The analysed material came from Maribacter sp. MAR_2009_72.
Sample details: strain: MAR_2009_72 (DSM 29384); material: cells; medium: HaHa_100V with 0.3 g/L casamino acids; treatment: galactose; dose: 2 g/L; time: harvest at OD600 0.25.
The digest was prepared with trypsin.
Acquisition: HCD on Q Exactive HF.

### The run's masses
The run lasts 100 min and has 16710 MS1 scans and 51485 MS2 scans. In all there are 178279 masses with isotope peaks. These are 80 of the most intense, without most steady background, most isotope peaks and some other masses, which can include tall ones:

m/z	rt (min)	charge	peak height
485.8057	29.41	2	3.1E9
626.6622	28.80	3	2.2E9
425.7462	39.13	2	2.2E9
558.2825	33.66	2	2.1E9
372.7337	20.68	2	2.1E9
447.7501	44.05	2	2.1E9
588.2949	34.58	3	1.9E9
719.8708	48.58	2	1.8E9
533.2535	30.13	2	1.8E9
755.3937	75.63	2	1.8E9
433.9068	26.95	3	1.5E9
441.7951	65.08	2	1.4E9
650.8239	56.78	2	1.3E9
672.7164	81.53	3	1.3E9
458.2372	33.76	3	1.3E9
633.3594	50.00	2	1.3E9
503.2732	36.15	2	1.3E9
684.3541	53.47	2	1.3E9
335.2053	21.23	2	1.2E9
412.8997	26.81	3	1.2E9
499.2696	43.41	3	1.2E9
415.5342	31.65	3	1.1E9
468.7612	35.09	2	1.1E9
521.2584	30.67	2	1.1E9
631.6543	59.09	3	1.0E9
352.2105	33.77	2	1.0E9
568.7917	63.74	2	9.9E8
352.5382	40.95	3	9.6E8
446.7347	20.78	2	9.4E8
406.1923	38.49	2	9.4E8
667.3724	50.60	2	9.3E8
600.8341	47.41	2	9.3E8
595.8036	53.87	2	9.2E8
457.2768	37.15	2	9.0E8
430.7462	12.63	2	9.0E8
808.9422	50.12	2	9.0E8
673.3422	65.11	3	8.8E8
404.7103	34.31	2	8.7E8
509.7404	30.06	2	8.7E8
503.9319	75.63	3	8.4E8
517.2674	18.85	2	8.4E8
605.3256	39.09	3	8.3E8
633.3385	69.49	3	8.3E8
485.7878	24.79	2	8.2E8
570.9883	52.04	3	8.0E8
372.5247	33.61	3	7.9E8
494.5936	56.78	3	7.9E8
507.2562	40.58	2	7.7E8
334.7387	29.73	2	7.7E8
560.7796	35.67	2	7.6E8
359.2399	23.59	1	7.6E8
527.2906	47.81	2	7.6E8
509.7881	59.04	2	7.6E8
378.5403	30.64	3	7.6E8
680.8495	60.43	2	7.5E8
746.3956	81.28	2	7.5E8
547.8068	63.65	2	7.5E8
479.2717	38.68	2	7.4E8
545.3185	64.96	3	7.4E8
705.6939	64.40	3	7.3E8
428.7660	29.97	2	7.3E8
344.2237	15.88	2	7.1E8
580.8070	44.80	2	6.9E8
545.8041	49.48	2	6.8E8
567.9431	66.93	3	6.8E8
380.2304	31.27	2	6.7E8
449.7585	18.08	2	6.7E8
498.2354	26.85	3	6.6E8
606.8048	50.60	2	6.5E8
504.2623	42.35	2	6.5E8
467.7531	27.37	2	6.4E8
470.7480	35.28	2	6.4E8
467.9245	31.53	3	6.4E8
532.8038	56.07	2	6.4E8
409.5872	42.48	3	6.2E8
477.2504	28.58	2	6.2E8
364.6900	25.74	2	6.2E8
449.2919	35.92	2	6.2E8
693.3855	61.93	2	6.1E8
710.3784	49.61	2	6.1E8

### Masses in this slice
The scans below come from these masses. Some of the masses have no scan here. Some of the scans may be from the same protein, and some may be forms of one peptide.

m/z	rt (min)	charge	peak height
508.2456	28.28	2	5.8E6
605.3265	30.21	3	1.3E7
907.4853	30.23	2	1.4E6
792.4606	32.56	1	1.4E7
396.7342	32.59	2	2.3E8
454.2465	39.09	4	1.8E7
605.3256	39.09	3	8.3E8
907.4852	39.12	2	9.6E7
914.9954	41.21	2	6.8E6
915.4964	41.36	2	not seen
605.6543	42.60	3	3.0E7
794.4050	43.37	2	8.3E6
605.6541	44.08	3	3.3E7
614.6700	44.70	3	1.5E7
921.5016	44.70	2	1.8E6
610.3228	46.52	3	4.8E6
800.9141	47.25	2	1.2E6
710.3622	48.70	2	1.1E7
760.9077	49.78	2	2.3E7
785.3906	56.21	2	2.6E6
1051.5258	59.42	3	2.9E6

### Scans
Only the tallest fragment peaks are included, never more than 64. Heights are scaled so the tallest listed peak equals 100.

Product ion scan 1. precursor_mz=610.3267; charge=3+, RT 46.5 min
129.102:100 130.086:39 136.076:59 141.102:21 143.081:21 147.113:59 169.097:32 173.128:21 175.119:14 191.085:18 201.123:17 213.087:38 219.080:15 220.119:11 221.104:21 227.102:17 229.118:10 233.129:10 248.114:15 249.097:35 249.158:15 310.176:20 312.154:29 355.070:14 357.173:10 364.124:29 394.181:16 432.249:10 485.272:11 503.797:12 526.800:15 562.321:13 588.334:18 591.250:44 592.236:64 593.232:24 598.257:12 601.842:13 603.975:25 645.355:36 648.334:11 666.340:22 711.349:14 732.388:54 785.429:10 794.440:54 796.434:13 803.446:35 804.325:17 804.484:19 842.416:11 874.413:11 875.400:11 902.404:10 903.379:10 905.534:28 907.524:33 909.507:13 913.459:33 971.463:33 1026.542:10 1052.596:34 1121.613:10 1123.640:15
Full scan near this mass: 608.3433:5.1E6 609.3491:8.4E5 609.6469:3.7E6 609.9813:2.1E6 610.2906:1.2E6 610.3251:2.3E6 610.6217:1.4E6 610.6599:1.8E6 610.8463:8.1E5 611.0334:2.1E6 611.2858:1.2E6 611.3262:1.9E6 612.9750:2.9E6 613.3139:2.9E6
Call: LKQQ(deam)VEDALASGGIEAAK [low]; else LKQ(deam)QVEDALASGGIEAAK [very low]
The site of the modification is ambiguous.
From: a variant or close relative of Biopolymer transport protein ExbB (SAMN05192540_1707, A0A1H4MPF8, Maribacter dokdonensis)
Fragments explained for the leading candidate:
129.102 100 y1-H2O
130.086 39 y1-NH3
136.076 59 ?
141.102 21 ?
143.081 21 ?
147.113 59 y1
169.097 32 ?
173.128 21 ?
175.119 14 ?
191.085 18 ?
201.123 17 y2-NH3
213.087 38 ?
219.080 15 ?
220.119 11 ?
221.104 21 ?
227.102 17 ?
229.118 10 ?
233.129 10 ?
248.114 15 ?
249.097 35 ?
249.158 15 ?
310.176 20 ?
312.154 29 ?
355.070 14 ?
357.173 10 ?
364.124 29 ?
394.181 16 ?
432.249 10 ?
485.272 11 y11-H2O(2+)
503.797 12 ?
526.800 15 ?
562.321 13 ?
588.334 18 y6
591.250 44 ?
592.236 64 ?
593.232 24 ?
598.257 12 ?
601.842 13 ?
603.975 25 ?
645.355 36 y7
648.334 11 ?
666.340 22 ?
711.349 14 ?
732.388 54 y8
785.429 10 ?
794.440 54 ?
796.434 13 ?
803.446 35 ?
804.325 17 ?
804.484 19 ?
842.416 11 b7
874.413 11 ?
875.400 11 ?
902.404 10 ?
903.379 10 ?
905.534 28 ?
907.524 33 ?
909.507 13 ?
913.459 33 b8
971.463 33 ?
1026.542 10 b9
1052.596 34 ?
1121.613 10 ?
1123.640 15 ?

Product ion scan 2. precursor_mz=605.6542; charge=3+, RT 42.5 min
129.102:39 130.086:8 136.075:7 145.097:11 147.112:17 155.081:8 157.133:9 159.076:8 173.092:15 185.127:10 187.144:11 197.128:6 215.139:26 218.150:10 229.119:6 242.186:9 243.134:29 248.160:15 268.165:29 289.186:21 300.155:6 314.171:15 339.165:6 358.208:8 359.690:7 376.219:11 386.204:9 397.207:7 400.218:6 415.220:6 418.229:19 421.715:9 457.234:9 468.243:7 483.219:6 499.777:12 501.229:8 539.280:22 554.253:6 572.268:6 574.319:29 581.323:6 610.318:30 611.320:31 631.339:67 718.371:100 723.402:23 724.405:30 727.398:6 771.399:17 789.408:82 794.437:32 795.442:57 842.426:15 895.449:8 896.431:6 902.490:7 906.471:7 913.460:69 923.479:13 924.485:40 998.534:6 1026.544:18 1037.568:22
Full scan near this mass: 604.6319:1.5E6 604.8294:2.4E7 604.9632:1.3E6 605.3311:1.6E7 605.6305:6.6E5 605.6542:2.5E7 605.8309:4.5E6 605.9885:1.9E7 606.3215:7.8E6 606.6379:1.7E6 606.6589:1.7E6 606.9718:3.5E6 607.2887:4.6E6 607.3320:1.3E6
Call: LKQ(deam)QVEDALASGGVEAAK [low]; else LKQQ(deam)VEDALASGGVEAAK [low]
The site of the modification is ambiguous.
From: Biopolymer transport protein ExbB (SAMN05192540_1707, A0A1H4MPF8, Maribacter dokdonensis)
Fragments explained for the leading candidate:
129.102 39 y1-H2O
130.086 8 y1-NH3
136.075 7 ?
145.097 11 y3(2+)
147.112 17 y1
155.081 8 ?
157.133 9 int(AL-CO)
159.076 8 int(AS)
173.092 15 ?
185.127 10 int(AL)
187.144 11 ?
197.128 6 ?
215.139 26 ?
218.150 10 y2
229.119 6 int(VE)
242.186 9 b2
243.134 29 ?
248.160 15 ?
268.165 29 ?
289.186 21 y3
300.155 6 int(DAL)
314.171 15 ?
339.165 6 ?
358.208 8 ?
359.690 7 y8(2+)
376.219 11 ?
386.204 9 y9-H2O(2+)
397.207 7 ?
400.218 6 y4-H2O
415.220 6 ?
418.229 19 y4
421.715 9 b7(2+)
457.234 9 b8(2+)
468.243 7 ?
483.219 6 ?
499.777 12 ?
501.229 8 ?
539.280 22 ?
554.253 6 ?
572.268 6 ?
574.319 29 y6
581.323 6 b5-NH3
610.318 30 ?
611.320 31 ?
631.339 67 y7
718.371 100 y8
723.402 23 ?
724.405 30 ?
727.398 6 b6
771.399 17 y9-H2O
789.408 82 y9
794.437 32 ?
795.442 57 ?
842.426 15 b7
895.449 8 b8-H2O
896.431 6 b8-NH3
902.490 7 y10
906.471 7 ?
913.460 69 b8
923.479 13 ?
924.485 40 ?
998.534 6 ?
1026.544 18 b9
1037.568 22 ?

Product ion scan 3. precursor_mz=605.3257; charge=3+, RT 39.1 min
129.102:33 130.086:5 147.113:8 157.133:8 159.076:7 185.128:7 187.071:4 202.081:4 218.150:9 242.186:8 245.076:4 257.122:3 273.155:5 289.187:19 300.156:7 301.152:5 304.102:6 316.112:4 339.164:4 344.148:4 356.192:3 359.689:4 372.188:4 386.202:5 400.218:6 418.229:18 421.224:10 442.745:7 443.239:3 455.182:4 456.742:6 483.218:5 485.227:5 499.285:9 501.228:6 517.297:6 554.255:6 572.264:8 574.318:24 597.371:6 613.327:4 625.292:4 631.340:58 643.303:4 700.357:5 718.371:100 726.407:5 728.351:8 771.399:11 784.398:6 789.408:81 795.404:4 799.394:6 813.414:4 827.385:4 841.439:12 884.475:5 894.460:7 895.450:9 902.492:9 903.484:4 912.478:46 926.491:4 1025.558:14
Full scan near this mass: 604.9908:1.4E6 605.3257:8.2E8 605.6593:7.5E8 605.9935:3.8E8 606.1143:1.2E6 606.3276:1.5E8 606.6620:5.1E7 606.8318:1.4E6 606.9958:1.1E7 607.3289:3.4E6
Call: LKQQVEDALASGGVEAAK [very high]
From: Biopolymer transport protein ExbB (SAMN05192540_1707, A0A1H4MPF8, Maribacter dokdonensis)
Peaks accounted for:
129.102 33 y1-H2O
130.086 5 y1-NH3
147.113 8 y1
157.133 8 int(AL-CO)
159.076 7 int(AS)
185.128 7 int(AL)
187.071 4 int(DA)
202.081 4 int(SGG)
218.150 9 y2
242.186 8 b2
245.076 4 int(ED)
257.122 3 int(QQ)
273.155 5 ?
289.187 19 y3
300.156 7 int(DAL)
301.152 5 int(SGGV)
304.102 6 ?
316.112 4 int(EDA)
339.164 4 ?
344.148 4 ?
356.192 3 int(QQV)
359.689 4 y8(2+)
372.188 4 ?
386.202 5 y9-H2O(2+)
400.218 6 y4-H2O
418.229 18 y4
421.224 10 b7(2+)
442.745 7 y10-H2O(2+)
443.239 3 y10-NH3(2+)
455.182 4 ?
456.742 6 b8(2+)
483.218 5 ?
485.227 5 ?
499.285 9 y5-H2O
501.228 6 ?
517.297 6 y5
554.255 6 ?
572.264 8 ?
574.318 24 y6
597.371 6 b5
613.327 4 y7-H2O
625.292 4 ?
631.340 58 y7
643.303 4 ?
700.357 5 y8-H2O
718.371 100 y8
726.407 5 b6
728.351 8 ?
771.399 11 y9-H2O
784.398 6 ?
789.408 81 y9
795.404 4 ?
799.394 6 ?
813.414 4 ?
827.385 4 ?
841.439 12 b7
884.475 5 y10-H2O
894.460 7 b8-H2O
895.450 9 b8-NH3
902.492 9 y10
903.484 4 ?
912.478 46 b8
926.491 4 ?
1025.558 14 b9

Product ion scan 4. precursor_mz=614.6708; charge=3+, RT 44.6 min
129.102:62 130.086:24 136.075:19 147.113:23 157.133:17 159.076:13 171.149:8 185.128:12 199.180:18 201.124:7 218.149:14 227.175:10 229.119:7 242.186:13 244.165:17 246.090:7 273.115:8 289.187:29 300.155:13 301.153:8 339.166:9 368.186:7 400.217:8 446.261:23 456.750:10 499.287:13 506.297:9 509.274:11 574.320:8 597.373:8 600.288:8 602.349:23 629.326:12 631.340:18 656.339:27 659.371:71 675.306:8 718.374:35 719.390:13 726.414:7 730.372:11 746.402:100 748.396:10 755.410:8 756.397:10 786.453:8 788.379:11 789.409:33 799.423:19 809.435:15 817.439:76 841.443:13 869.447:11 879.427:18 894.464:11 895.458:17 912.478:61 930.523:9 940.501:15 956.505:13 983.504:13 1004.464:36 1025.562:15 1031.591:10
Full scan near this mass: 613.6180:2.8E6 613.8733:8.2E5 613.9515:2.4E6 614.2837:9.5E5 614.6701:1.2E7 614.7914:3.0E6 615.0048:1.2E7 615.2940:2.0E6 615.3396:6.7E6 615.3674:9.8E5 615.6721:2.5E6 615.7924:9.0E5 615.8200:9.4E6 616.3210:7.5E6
Call: LKQQVEDALASGGIE(me)AAK [moderate]
From: a variant or close relative of Biopolymer transport protein ExbB (SAMN05192540_1707, A0A1H4MPF8, Maribacter dokdonensis), if the peptide is right
Peaks accounted for:
129.102 62 y1-H2O
130.086 24 y1-NH3
136.075 19 ?
147.113 23 y1
157.133 17 int(AL-CO)
159.076 13 int(AS)
171.149 8 ?
185.128 12 int(AL)
199.180 18 ?
201.124 7 y2-NH3
218.149 14 y2
227.175 10 ?
229.119 7 int(VE)
242.186 13 b2
244.165 17 ?
246.090 7 ?
273.115 8 ?
289.187 29 y3
300.155 13 int(DAL)
301.153 8 ?
339.166 9 ?
368.186 7 ?
400.217 8 y9-H2O(2+)
446.261 23 ?
456.750 10 ?
499.287 13 ?
506.297 9 ?
509.274 11 ?
574.320 8 ?
597.373 8 b5
600.288 8 ?
602.349 23 y6
629.326 12 ?
631.340 18 ?
656.339 27 ?
659.371 71 y7
675.306 8 ?
718.374 35 ?
719.390 13 ?
726.414 7 b6
730.372 11 ?
746.402 100 y8
748.396 10 ?
755.410 8 ?
756.397 10 ?
786.453 8 ?
788.379 11 ?
789.409 33 ?
799.423 19 y9-H2O
809.435 15 ?
817.439 76 y9
841.443 13 b7
869.447 11 ?
879.427 18 ?
894.464 11 b8-H2O
895.458 17 b8-NH3
912.478 61 b8
930.523 9 y10
940.501 15 ?
956.505 13 ?
983.504 13 ?
1004.464 36 ?
1025.562 15 b9
1031.591 10 ?

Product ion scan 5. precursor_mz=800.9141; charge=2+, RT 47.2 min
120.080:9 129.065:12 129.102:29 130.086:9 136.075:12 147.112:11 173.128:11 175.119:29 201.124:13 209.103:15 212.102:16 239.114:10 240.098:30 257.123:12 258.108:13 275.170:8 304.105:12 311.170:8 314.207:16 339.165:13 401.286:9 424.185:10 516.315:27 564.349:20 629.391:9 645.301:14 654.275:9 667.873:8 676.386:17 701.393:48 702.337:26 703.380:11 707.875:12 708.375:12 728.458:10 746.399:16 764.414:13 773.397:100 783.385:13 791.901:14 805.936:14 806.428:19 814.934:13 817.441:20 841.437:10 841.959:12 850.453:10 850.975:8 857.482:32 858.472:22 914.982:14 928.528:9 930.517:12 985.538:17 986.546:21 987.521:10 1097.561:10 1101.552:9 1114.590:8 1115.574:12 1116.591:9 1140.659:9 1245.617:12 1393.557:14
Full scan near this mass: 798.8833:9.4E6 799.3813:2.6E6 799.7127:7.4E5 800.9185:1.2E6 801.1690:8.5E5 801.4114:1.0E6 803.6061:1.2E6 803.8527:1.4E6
Call: QQVEDALASGGIE(me)AAK [very low]
From: a variant or close relative of Biopolymer transport protein ExbB (SAMN05192540_1707, A0A1H4MPF8, Maribacter dokdonensis), if the peptide is right
Peaks accounted for:
120.080 9 ?
129.065 12 ?
129.102 29 y1-H2O
130.086 9 y1-NH3
136.075 12 ?
147.112 11 y1
173.128 11 ?
175.119 29 ?
201.124 13 y2-NH3
209.103 15 ?
212.102 16 ?
239.114 10 b2-H2O
240.098 30 b2-NH3
257.123 12 b2
258.108 13 ?
275.170 8 ?
304.105 12 ?
311.170 8 ?
314.207 16 ?
339.165 13 b3-NH3
401.286 9 ?
424.185 10 ?
516.315 27 ?
564.349 20 ?
629.391 9 ?
645.301 14 ?
654.275 9 b6-NH3
667.873 8 ?
676.386 17 ?
701.393 48 ?
702.337 26 ?
703.380 11 ?
707.875 12 ?
708.375 12 ?
728.458 10 ?
746.399 16 y8
764.414 13 ?
773.397 100 ?
783.385 13 ?
791.901 14 parent-H2O(2+)
805.936 14 ?
806.428 19 ?
814.934 13 ?
817.441 20 y9
841.437 10 ?
841.959 12 ?
850.453 10 ?
850.975 8 ?
857.482 32 ?
858.472 22 ?
914.982 14 ?
928.528 9 ?
930.517 12 y10
985.538 17 ?
986.546 21 ?
987.521 10 ?
1097.561 10 ?
1101.552 9 ?
1114.590 8 ?
1115.574 12 ?
1116.591 9 y12
1140.659 9 ?
1245.617 12 y13
1393.557 14 ?

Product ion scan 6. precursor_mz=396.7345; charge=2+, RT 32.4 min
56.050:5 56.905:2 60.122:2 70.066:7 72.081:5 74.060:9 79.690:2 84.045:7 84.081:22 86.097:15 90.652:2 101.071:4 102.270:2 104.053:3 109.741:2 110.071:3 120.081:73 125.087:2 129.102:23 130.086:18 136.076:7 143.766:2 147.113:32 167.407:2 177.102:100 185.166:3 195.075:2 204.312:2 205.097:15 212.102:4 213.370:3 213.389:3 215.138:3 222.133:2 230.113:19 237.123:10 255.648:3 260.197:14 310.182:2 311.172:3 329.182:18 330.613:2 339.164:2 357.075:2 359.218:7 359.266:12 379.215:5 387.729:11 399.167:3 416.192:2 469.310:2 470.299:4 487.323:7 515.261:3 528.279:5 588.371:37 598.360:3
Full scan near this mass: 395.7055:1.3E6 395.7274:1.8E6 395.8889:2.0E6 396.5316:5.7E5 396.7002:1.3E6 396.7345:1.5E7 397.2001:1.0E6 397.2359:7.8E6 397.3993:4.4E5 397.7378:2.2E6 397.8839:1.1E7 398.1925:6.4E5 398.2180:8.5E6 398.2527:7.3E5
Call: GFTQVLK [very high]
From: Biopolymer transport protein ExbB (SAMN05192540_1707, A0A1H4MPF8, Maribacter dokdonensis)
Peaks accounted for:
56.050 5 ?
56.905 2 ?
60.122 2 ?
70.066 7 ?
72.081 5 immonium V
74.060 9 immonium T
79.690 2 ?
84.045 7 immonium Q-NH3
84.081 22 immonium K-NH3
86.097 15 immonium L/I
90.652 2 ?
101.071 4 immonium Q
102.270 2 ?
104.053 3 ?
109.741 2 ?
110.071 3 ?
120.081 73 immonium F
125.087 2 ?
129.102 23 y1-H2O
130.086 18 y1-NH3
136.076 7 ?
143.766 2 ?
147.113 32 y1
167.407 2 ?
177.102 100 a2
185.166 3 ?
195.075 2 ?
204.312 2 ?
205.097 15 b2
212.102 4 int(TQ-H2O)
213.370 3 ?
213.389 3 ?
215.138 3 ?
222.133 2 ?
230.113 19 int(TQ)
237.123 10 ?
255.648 3 ?
260.197 14 y2
310.182 2 ?
311.172 3 int(TQV-H2O)
329.182 18 int(TQV)
330.613 2 ?
339.164 2 ?
357.075 2 ?
359.218 7 y6-H2O(2+)
359.266 12 y3
379.215 5 ?
387.729 11 parent-H2O(2+)
399.167 3 ?
416.192 2 b4-H2O
469.310 2 y4-H2O
470.299 4 y4-NH3
487.323 7 y4
515.261 3 b5-H2O
528.279 5 ?
588.371 37 y5
598.360 3 ?

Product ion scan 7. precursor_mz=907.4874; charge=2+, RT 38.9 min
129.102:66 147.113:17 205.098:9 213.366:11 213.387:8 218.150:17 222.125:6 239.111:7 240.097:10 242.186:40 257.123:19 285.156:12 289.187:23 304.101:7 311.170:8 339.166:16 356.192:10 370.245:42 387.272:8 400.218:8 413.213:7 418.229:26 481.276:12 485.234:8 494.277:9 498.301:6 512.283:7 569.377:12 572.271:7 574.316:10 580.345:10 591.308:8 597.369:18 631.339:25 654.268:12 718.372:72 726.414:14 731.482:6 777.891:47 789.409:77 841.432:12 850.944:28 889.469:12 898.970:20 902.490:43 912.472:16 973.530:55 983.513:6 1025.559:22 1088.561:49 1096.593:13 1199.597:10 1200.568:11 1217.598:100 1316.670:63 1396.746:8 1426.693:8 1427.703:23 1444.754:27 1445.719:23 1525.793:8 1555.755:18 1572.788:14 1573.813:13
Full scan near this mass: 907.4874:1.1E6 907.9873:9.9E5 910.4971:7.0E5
The same neutral mass as scan 3, at another charge and at about the same time. Shared peaks include that scan's y2, y3, y4, y6, y7, y8, y9 and y10.
Call: LKQQVEDALASGGVEAAK [very high]
From: Biopolymer transport protein ExbB (SAMN05192540_1707, A0A1H4MPF8, Maribacter dokdonensis)
Peaks accounted for:
129.102 66 y1-H2O
147.113 17 y1
205.098 9 ?
213.366 11 ?
213.387 8 ?
218.150 17 y2
222.125 6 ?
239.111 7 ?
240.097 10 ?
242.186 40 b2
257.123 19 int(QQ)
285.156 12 ?
289.187 23 y3
304.101 7 ?
311.170 8 ?
339.166 16 ?
356.192 10 int(QQV)
370.245 42 b3
387.272 8 ?
400.218 8 y4-H2O
413.213 7 ?
418.229 26 y4
481.276 12 b4-NH3
485.234 8 int(QQVE)
494.277 9 ?
498.301 6 b4
512.283 7 ?
569.377 12 a5
572.271 7 ?
574.316 10 y6
580.345 10 b5-NH3
591.308 8 ?
597.369 18 b5
631.339 25 y7
654.268 12 ?
718.372 72 y8
726.414 14 b6
731.482 6 ?
777.891 47 y16-H2O(2+)
789.409 77 y9
841.432 12 b7
850.944 28 y17(2+)
889.469 12 ?
898.970 20 parent-NH3(2+)
902.490 43 y10
912.472 16 b8
973.530 55 y11
983.513 6 ?
1025.559 22 b9
1088.561 49 y12
1096.593 13 b10
1199.597 10 y13-H2O
1200.568 11 y13-NH3
1217.598 100 y13
1316.670 63 y14
1396.746 8 b14
1426.693 8 ?
1427.703 23 y15-NH3
1444.754 27 ?
1445.719 23 ?
1525.793 8 b15
1555.755 18 y16-NH3
1572.788 14 y16
1573.813 13 ?

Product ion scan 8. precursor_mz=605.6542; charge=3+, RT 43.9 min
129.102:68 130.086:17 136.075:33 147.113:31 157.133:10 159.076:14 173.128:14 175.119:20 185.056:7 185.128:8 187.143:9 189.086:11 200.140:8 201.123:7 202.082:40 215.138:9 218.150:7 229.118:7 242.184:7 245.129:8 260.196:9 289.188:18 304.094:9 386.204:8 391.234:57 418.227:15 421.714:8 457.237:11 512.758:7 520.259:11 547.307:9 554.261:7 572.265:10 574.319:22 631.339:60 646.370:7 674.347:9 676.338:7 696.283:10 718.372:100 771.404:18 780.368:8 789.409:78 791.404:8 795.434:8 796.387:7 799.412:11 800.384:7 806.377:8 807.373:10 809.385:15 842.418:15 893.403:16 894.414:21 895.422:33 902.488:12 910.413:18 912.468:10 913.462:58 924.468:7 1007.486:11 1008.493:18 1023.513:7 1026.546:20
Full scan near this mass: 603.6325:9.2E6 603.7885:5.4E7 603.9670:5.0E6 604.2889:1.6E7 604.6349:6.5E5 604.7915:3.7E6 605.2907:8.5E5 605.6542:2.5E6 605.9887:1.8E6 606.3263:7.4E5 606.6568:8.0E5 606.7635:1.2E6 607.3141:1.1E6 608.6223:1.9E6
Compared with scan 7, the neutral mass is about 0.98 Da heavier. Recurring here: that scan's y2, y3, y4, y6, y7, y8, y9 and y10. Shifted by that mass: that scan's b7 to 842.418, b8 to 913.462, b9 to 1026.546.
Call: LKQQ(deam)VEDALASGGVEAAK [low]; else LKQ(deam)QVEDALASGGVEAAK [low]
The site of the modification is ambiguous.
From: Biopolymer transport protein ExbB (SAMN05192540_1707, A0A1H4MPF8, Maribacter dokdonensis)
Fragments explained for the leading candidate:
129.102 68 y1-H2O
130.086 17 y1-NH3
136.075 33 ?
147.113 31 y1
157.133 10 int(AL-CO)
159.076 14 int(AS)
173.128 14 ?
175.119 20 ?
185.056 7 ?
185.128 8 int(AL)
187.143 9 ?
189.086 11 ?
200.140 8 y2-H2O
201.123 7 y2-NH3
202.082 40 int(SGG)
215.138 9 ?
218.150 7 y2
229.118 7 int(Q(deam)V)
242.184 7 b2
245.129 8 ?
260.196 9 ?
289.188 18 y3
304.094 9 ?
386.204 8 y9-H2O(2+)
391.234 57 ?
418.227 15 y4
421.714 8 b7(2+)
457.237 11 b8(2+)
512.758 7 ?
520.259 11 ?
547.307 9 ?
554.261 7 ?
572.265 10 ?
574.319 22 y6
631.339 60 y7
646.370 7 ?
674.347 9 ?
676.338 7 ?
696.283 10 ?
718.372 100 y8
771.404 18 y9-H2O
780.368 8 ?
789.409 78 y9
791.404 8 ?
795.434 8 ?
796.387 7 ?
799.412 11 b16(2+)
800.384 7 ?
806.377 8 ?
807.373 10 ?
809.385 15 ?
842.418 15 b7
893.403 16 ?
894.414 21 ?
895.422 33 ?
902.488 12 y10
910.413 18 ?
912.468 10 ?
913.462 58 b8
924.468 7 ?
1007.486 11 ?
1008.493 18 ?
1023.513 7 ?
1026.546 20 b9

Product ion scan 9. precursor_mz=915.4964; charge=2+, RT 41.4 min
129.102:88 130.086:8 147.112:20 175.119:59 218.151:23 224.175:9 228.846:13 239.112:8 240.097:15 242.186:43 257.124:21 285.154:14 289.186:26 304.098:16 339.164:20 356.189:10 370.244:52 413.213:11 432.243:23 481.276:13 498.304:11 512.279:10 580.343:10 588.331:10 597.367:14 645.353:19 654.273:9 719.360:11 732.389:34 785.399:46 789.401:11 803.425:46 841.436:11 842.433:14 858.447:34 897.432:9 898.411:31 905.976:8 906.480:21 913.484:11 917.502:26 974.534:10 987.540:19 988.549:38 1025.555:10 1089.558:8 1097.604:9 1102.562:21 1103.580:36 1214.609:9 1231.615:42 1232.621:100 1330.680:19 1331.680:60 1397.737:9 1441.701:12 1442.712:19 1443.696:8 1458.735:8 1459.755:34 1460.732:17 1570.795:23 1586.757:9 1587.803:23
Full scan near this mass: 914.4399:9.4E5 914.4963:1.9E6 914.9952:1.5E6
Call: LKQQVEDALASGGIEAAK selected as M+2 [very high]
From: a variant or close relative of Biopolymer transport protein ExbB (SAMN05192540_1707, A0A1H4MPF8, Maribacter dokdonensis)
Peaks accounted for:
129.102 88 y1-H2O
130.086 8 y1-NH3
147.112 20 y1
175.119 59 ?
218.151 23 y2
224.175 9 b2-H2O
228.846 13 ?
239.112 8 ?
240.097 15 ?
242.186 43 b2
257.124 21 ?
285.154 14 ?
289.186 26 y3
304.098 16 ?
339.164 20 ?
356.189 10 int(QQV)
370.244 52 b3
413.213 11 ?
432.243 23 ?
481.276 13 b4-NH3
498.304 11 b4
512.279 10 ?
580.343 10 b5-NH3
588.331 10 y6
597.367 14 b5
645.353 19 y7
654.273 9 ?
719.360 11 ?
732.389 34 y8
785.399 46 y16-NH3(2+)
789.401 11 ?
803.425 46 y9
841.436 11 b7
842.433 14 b7 isotope
858.447 34 ?
897.432 9 ?
898.411 31 ?
905.976 8 parent-NH3(2+)
906.480 21 parent-NH3(2+) isotope
913.484 11 ?
917.502 26 ?
974.534 10 ?
987.540 19 y11
988.549 38 y11 isotope
1025.555 10 b9
1089.558 8 ?
1097.604 9 ?
1102.562 21 y12
1103.580 36 ?
1214.609 9 ?
1231.615 42 y13
1232.621 100 y13 isotope
1330.680 19 y14
1331.680 60 y14 isotope
1397.737 9 ?
1441.701 12 y15-NH3
1442.712 19 y15-NH3 isotope
1443.696 8 ?
1458.735 8 y15
1459.755 34 ?
1460.732 17 ?
1570.795 23 ?
1586.757 9 ?
1587.803 23 ?

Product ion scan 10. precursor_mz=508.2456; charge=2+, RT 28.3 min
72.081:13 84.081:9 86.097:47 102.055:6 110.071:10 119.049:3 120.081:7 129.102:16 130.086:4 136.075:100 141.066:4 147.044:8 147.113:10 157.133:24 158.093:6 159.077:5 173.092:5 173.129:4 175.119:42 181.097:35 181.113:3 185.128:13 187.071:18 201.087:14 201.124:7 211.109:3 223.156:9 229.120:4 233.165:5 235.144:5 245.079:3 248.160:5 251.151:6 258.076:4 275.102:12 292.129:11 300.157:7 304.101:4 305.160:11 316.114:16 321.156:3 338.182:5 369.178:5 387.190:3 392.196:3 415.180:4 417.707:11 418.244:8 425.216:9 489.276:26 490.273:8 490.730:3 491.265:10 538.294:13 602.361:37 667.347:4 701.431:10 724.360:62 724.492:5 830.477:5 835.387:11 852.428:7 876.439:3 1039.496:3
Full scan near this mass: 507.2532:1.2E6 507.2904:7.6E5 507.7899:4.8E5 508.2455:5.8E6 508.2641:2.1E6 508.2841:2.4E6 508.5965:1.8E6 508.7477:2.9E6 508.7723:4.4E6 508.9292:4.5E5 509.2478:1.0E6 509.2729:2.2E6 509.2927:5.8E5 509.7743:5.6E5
Call: YQGELSYR [very high]
Peaks accounted for:
72.081 13 ?
84.081 9 ?
86.097 47 immonium L/I
102.055 6 immonium E
110.071 10 ?
119.049 3 ?
120.081 7 ?
129.102 16 ?
130.086 4 ?
136.075 100 immonium Y
141.066 4 ?
147.044 8 ?
147.113 10 ?
157.133 24 ?
158.093 6 y1-NH3
159.077 5 int(GE-CO)
173.092 5 ?
173.129 4 int(LS-CO)
175.119 42 y1
181.097 35 ?
181.113 3 ?
185.128 13 ?
187.071 18 int(GE)
201.087 14 ?
201.124 7 int(LS)
211.109 3 ?
223.156 9 ?
229.120 4 ?
233.165 5 ?
235.144 5 ?
245.079 3 ?
248.160 5 ?
251.151 6 ?
258.076 4 ?
275.102 12 b2-NH3
292.129 11 b2
300.157 7 int(GEL)
304.101 4 ?
305.160 11 ?
316.114 16 ?
321.156 3 a3
338.182 5 y2
369.178 5 ?
387.190 3 int(GELS)
392.196 3 ?
415.180 4 ?
417.707 11 y7-H2O(2+)
418.244 8 ?
425.216 9 y3
489.276 26 ?
490.273 8 ?
490.730 3 ?
491.265 10 ?
538.294 13 y4
602.361 37 ?
667.347 4 y5
701.431 10 ?
724.360 62 y6
724.492 5 ?
830.477 5 ?
835.387 11 y7-NH3
852.428 7 y7
876.439 3 ?
1039.496 3 ?

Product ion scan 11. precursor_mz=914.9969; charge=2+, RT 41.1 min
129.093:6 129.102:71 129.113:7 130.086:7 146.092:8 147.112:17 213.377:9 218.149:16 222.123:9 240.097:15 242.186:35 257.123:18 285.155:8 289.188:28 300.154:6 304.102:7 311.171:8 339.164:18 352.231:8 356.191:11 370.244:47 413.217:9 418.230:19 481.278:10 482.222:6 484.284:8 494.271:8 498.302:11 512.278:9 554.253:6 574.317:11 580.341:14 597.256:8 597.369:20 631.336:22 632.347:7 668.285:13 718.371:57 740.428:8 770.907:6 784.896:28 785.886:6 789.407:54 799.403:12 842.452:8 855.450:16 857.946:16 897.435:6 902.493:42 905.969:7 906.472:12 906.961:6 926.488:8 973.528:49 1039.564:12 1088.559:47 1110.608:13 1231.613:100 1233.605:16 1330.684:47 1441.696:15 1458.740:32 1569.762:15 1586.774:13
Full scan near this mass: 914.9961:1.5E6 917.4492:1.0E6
Call: LKQQVEDALASGGIEAAK selected as M+1 [very high]
From: a variant or close relative of Biopolymer transport protein ExbB (SAMN05192540_1707, A0A1H4MPF8, Maribacter dokdonensis)
Peaks accounted for:
129.093 6 ?
129.102 71 y1-H2O
129.113 7 ?
130.086 7 y1-NH3
146.092 8 ?
147.112 17 y1
213.377 9 ?
218.149 16 y2
222.123 9 ?
240.097 15 ?
242.186 35 b2
257.123 18 int(QQ)
285.155 8 ?
289.188 28 y3
300.154 6 int(DAL)
304.102 7 ?
311.171 8 ?
339.164 18 ?
352.231 8 b3-H2O
356.191 11 int(QQV)
370.244 47 b3
413.217 9 ?
418.230 19 y4
481.278 10 b4-NH3
482.222 6 ?
484.284 8 int(KQQV)
494.271 8 y11(2+)
498.302 11 b4
512.278 9 ?
554.253 6 ?
574.317 11 ?
580.341 14 b5-NH3
597.256 8 ?
597.369 20 b5
631.336 22 ?
632.347 7 ?
668.285 13 ?
718.371 57 ?
740.428 8 ?
770.907 6 ?
784.896 28 y16-H2O(2+)
785.886 6 ?
789.407 54 ?
799.403 12 ?
842.452 8 ?
855.450 16 ?
857.946 16 y17(2+)
897.435 6 ?
902.493 42 ?
905.969 7 parent-NH3(2+)
906.472 12 parent-NH3(2+) isotope
906.961 6 ?
926.488 8 ?
973.528 49 ?
1039.564 12 ?
1088.559 47 ?
1110.608 13 ?
1231.613 100 y13
1233.605 16 ?
1330.684 47 y14
1441.696 15 y15-NH3
1458.740 32 y15
1569.762 15 y16-NH3
1586.774 13 y16

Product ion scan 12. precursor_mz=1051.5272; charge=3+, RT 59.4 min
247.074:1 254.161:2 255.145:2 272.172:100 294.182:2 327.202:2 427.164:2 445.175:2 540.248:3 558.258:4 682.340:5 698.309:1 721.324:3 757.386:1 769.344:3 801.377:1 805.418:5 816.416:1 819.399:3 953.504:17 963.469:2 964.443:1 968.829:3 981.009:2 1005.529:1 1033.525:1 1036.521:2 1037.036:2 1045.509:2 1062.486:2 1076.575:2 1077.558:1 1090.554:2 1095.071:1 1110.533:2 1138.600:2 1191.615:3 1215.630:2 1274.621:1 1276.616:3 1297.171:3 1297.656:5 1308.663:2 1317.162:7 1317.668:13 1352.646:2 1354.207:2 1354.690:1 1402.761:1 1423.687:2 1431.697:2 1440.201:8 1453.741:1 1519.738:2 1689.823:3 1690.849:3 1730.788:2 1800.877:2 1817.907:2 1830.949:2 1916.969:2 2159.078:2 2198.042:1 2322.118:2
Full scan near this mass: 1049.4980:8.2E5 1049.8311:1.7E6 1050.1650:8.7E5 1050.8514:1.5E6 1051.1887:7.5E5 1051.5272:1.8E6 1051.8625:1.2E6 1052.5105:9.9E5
Call: no confident match

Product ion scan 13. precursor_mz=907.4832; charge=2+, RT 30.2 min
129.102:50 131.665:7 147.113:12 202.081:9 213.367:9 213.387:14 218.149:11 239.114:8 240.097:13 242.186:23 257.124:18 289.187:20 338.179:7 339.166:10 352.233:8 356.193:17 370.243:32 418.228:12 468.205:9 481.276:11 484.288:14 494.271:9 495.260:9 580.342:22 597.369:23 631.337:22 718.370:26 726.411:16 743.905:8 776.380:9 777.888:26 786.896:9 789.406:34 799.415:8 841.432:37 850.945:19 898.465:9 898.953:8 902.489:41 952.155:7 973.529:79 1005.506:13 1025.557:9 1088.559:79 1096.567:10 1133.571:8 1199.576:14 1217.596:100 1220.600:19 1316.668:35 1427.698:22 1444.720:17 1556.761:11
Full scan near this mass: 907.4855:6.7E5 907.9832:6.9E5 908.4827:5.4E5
Same neutral mass as scan 3, in a different charge state, but 9 min earlier. Shared peaks include that scan's y1, y2, y3, y4, y7, y8, y9 and y10.
Call: LKQQVEDALASGGVEAAK [very high]
From: Biopolymer transport protein ExbB (SAMN05192540_1707, A0A1H4MPF8, Maribacter dokdonensis)
Peaks accounted for:
129.102 50 y1-H2O
131.665 7 ?
147.113 12 y1
202.081 9 int(SGG)
213.367 9 ?
213.387 14 ?
218.149 11 y2
239.114 8 ?
240.097 13 ?
242.186 23 b2
257.124 18 int(QQ)
289.187 20 y3
338.179 7 ?
339.166 10 ?
352.233 8 b3-H2O
356.193 17 int(QQV)
370.243 32 b3
418.228 12 y4
468.205 9 ?
481.276 11 b4-NH3
484.288 14 int(KQQV)
494.271 9 ?
495.260 9 ?
580.342 22 b5-NH3
597.369 23 b5
631.337 22 y7
718.370 26 y8
726.411 16 b6
743.905 8 ?
776.380 9 ?
777.888 26 y16-H2O(2+)
786.896 9 y16(2+)
789.406 34 y9
799.415 8 ?
841.432 37 b7
850.945 19 y17(2+)
898.465 9 ?
898.953 8 ?
902.489 41 y10
952.155 7 ?
973.529 79 y11
1005.506 13 ?
1025.557 9 b9
1088.559 79 y12
1096.567 10 ?
1133.571 8 ?
1199.576 14 y13-H2O
1217.596 100 y13
1220.600 19 ?
1316.668 35 y14
1427.698 22 y15-NH3
1444.720 17 y15
1556.761 11 ?

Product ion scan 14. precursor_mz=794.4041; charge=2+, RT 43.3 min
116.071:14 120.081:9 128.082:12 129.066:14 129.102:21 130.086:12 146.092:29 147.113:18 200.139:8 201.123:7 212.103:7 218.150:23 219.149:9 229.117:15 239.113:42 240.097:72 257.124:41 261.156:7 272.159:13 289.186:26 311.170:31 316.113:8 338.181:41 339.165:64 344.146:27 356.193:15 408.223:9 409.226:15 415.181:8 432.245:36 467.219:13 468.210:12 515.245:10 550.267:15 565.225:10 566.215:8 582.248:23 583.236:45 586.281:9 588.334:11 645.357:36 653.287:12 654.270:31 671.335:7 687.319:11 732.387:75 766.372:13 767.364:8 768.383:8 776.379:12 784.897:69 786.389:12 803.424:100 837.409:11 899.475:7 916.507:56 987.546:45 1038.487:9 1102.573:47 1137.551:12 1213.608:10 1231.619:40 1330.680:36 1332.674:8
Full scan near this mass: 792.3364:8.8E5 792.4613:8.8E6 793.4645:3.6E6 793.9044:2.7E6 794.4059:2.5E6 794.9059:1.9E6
Call: QQVEDALASGGIEAAK selected as M+1 [very high]
From: a variant or close relative of Biopolymer transport protein ExbB (SAMN05192540_1707, A0A1H4MPF8, Maribacter dokdonensis)
Peaks accounted for:
116.071 14 ?
120.081 9 ?
128.082 12 ?
129.066 14 ?
129.102 21 y1-H2O
130.086 12 y1-NH3
146.092 29 ?
147.113 18 y1
200.139 8 y2-H2O
201.123 7 y2-NH3
212.103 7 ?
218.150 23 y2
219.149 9 ?
229.117 15 int(VE)
239.113 42 b2-H2O
240.097 72 b2-NH3
257.124 41 b2
261.156 7 ?
272.159 13 y3-NH3
289.186 26 y3
311.170 31 ?
316.113 8 int(EDA)
338.181 41 b3-H2O
339.165 64 b3-NH3
344.146 27 int(VED)
356.193 15 b3
408.223 9 ?
409.226 15 ?
415.181 8 int(VEDA)
432.245 36 ?
467.219 13 ?
468.210 12 b4-NH3
515.245 10 ?
550.267 15 ?
565.225 10 ?
566.215 8 ?
582.248 23 b5-H2O
583.236 45 b5-NH3
586.281 9 ?
588.334 11 y6
645.357 36 y7
653.287 12 b6-H2O
654.270 31 b6-NH3
671.335 7 ?
687.319 11 ?
732.387 75 y8
766.372 13 b7-H2O
767.364 8 ?
768.383 8 ?
776.379 12 ?
784.897 69 parent-H2O(2+)
786.389 12 ?
803.424 100 y9
837.409 11 b8-H2O
899.475 7 y10-NH3
916.507 56 y10
987.546 45 y11
1038.487 9 b11-H2O
1102.573 47 y12
1137.551 12 ?
1213.608 10 y13-H2O
1231.619 40 y13
1330.680 36 y14
1332.674 8 ?

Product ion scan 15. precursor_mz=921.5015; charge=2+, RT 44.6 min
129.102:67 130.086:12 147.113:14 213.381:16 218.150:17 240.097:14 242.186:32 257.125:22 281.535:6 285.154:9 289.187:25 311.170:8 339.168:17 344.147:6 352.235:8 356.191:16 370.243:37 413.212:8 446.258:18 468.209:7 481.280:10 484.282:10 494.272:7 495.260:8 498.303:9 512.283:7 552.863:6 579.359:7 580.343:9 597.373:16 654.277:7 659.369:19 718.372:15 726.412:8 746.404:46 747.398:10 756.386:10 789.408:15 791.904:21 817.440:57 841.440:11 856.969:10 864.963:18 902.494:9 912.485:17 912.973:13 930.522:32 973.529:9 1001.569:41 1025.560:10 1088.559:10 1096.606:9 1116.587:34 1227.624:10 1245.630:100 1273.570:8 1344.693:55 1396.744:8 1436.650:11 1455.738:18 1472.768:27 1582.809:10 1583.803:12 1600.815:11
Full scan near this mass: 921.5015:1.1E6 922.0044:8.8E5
Call: LKQQVEDALASGGIE(me)AAK [high]
From: a variant or close relative of Biopolymer transport protein ExbB (SAMN05192540_1707, A0A1H4MPF8, Maribacter dokdonensis)
Peaks accounted for:
129.102 67 y1-H2O
130.086 12 y1-NH3
147.113 14 y1
213.381 16 ?
218.150 17 y2
240.097 14 ?
242.186 32 b2
257.125 22 int(QQ)
281.535 6 ?
285.154 9 ?
289.187 25 y3
311.170 8 ?
339.168 17 ?
344.147 6 int(VED)
352.235 8 b3-H2O
356.191 16 int(QQV)
370.243 37 b3
413.212 8 ?
446.258 18 ?
468.209 7 ?
481.280 10 b4-NH3
484.282 10 ?
494.272 7 ?
495.260 8 ?
498.303 9 b4
512.283 7 ?
552.863 6 ?
579.359 7 b5-H2O
580.343 9 b5-NH3
597.373 16 b5
654.277 7 ?
659.369 19 y7
718.372 15 ?
726.412 8 b6
746.404 46 y8
747.398 10 ?
756.386 10 ?
789.408 15 ?
791.904 21 y16-H2O(2+)
817.440 57 y9
841.440 11 b7
856.969 10 ?
864.963 18 y17(2+)
902.494 9 ?
912.485 17 b8
912.973 13 ?
930.522 32 y10
973.529 9 ?
1001.569 41 y11
1025.560 10 b9
1088.559 10 ?
1096.606 9 b10
1116.587 34 y12
1227.624 10 y13-H2O
1245.630 100 y13
1273.570 8 ?
1344.693 55 y14
1396.744 8 ?
1436.650 11 ?
1455.738 18 y15-NH3
1472.768 27 y15
1582.809 10 y16-H2O
1583.803 12 y16-H2O isotope
1600.815 11 y16

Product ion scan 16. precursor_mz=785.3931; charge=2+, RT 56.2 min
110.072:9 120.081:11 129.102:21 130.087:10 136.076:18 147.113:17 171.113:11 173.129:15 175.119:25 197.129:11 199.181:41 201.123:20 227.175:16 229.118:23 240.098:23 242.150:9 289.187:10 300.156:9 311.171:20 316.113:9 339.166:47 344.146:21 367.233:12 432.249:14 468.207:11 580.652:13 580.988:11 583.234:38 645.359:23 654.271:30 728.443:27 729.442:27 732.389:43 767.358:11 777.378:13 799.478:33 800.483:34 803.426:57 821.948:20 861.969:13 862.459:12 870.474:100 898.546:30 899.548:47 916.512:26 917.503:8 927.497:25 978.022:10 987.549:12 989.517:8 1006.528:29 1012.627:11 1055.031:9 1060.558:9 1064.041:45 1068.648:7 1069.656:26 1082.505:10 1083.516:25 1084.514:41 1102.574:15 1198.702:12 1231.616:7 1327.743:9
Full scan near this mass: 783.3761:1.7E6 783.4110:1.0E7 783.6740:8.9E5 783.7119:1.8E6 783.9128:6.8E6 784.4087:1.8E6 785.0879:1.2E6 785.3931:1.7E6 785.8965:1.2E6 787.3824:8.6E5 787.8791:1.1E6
Call: (pyro)-QQVEDALASGGIEAAK [very high]
From: a variant or close relative of Biopolymer transport protein ExbB (SAMN05192540_1707, A0A1H4MPF8, Maribacter dokdonensis)
Peaks accounted for:
110.072 9 ?
120.081 11 ?
129.102 21 y1-H2O
130.087 10 y1-NH3
136.076 18 ?
147.113 17 y1
171.113 11 ?
173.129 15 ?
175.119 25 ?
197.129 11 ?
199.181 41 ?
201.123 20 y2-NH3
227.175 16 ?
229.118 23 ?
240.098 23 b2
242.150 9 ?
289.187 10 y3
300.156 9 int(DAL)
311.171 20 a3
316.113 9 int(EDA)
339.166 47 b3
344.146 21 int(VED)
367.233 12 ?
432.249 14 ?
468.207 11 b4
580.652 13 ?
580.988 11 ?
583.234 38 b5
645.359 23 y7
654.271 30 b6
728.443 27 ?
729.442 27 ?
732.389 43 y8
767.358 11 b7
777.378 13 ?
799.478 33 ?
800.483 34 ?
803.426 57 y9
821.948 20 ?
861.969 13 ?
862.459 12 ?
870.474 100 ?
898.546 30 ?
899.548 47 ?
916.512 26 y10
917.503 8 ?
927.497 25 ?
978.022 10 ?
987.549 12 y11
989.517 8 ?
1006.528 29 ?
1012.627 11 ?
1055.031 9 ?
1060.558 9 ?
1064.041 45 ?
1068.648 7 ?
1069.656 26 ?
1082.505 10 ?
1083.516 25 ?
1084.514 41 ?
1102.574 15 y12
1198.702 12 ?
1231.616 7 y13
1327.743 9 ?

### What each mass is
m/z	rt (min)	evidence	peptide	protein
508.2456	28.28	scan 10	YQGELSYR	-
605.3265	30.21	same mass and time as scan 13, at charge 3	LKQQVEDALASGGVEAAK	Biopolymer transport protein ExbB (A0A1H4MPF8)
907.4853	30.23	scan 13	LKQQVEDALASGGVEAAK	Biopolymer transport protein ExbB (A0A1H4MPF8)
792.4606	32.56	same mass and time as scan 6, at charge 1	GFTQVLK	Biopolymer transport protein ExbB (A0A1H4MPF8)
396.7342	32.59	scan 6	GFTQVLK	Biopolymer transport protein ExbB (A0A1H4MPF8)
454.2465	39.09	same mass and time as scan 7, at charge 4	LKQQVEDALASGGVEAAK	Biopolymer transport protein ExbB (A0A1H4MPF8)
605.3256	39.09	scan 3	LKQQVEDALASGGVEAAK	Biopolymer transport protein ExbB (A0A1H4MPF8)
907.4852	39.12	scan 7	LKQQVEDALASGGVEAAK	Biopolymer transport protein ExbB (A0A1H4MPF8)
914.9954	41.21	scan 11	LKQQVEDALASGGIEAAK selected as M+1	a variant or close relative of Biopolymer transport protein ExbB (A0A1H4MPF8)
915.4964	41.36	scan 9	LKQQVEDALASGGIEAAK selected as M+2	a variant or close relative of Biopolymer transport protein ExbB (A0A1H4MPF8)
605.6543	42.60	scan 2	LKQ(deam)QVEDALASGGVEAAK (site uncertain)	Biopolymer transport protein ExbB (A0A1H4MPF8)
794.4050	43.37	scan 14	QQVEDALASGGIEAAK selected as M+1	a variant or close relative of Biopolymer transport protein ExbB (A0A1H4MPF8)
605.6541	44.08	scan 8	LKQQ(deam)VEDALASGGVEAAK (site uncertain)	Biopolymer transport protein ExbB (A0A1H4MPF8)
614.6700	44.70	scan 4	LKQQVEDALASGGIE(me)AAK (uncertain)	a variant or close relative of Biopolymer transport protein ExbB (A0A1H4MPF8), if the peptide is right
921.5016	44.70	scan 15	LKQQVEDALASGGIE(me)AAK	a variant or close relative of Biopolymer transport protein ExbB (A0A1H4MPF8)
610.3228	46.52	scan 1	LKQQ(deam)VEDALASGGIEAAK (site uncertain)	a variant or close relative of Biopolymer transport protein ExbB (A0A1H4MPF8)
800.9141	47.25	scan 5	QQVEDALASGGIE(me)AAK (only a guess)	a variant or close relative of Biopolymer transport protein ExbB (A0A1H4MPF8), if the peptide is right
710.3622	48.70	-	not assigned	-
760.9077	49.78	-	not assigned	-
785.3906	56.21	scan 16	(pyro)-QQVEDALASGGIEAAK	a variant or close relative of Biopolymer transport protein ExbB (A0A1H4MPF8)
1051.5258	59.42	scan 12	not assigned	-

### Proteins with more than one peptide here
- Scans 1, 2, 3, 6, 7, 8, 9, 11, 13, 14, 15 and 16: 4 peptides of Biopolymer transport protein ExbB (SAMN05192540_1707, A0A1H4MPF8, Maribacter dokdonensis) or of its close relatives. Scans 4 and 5 may belong here too.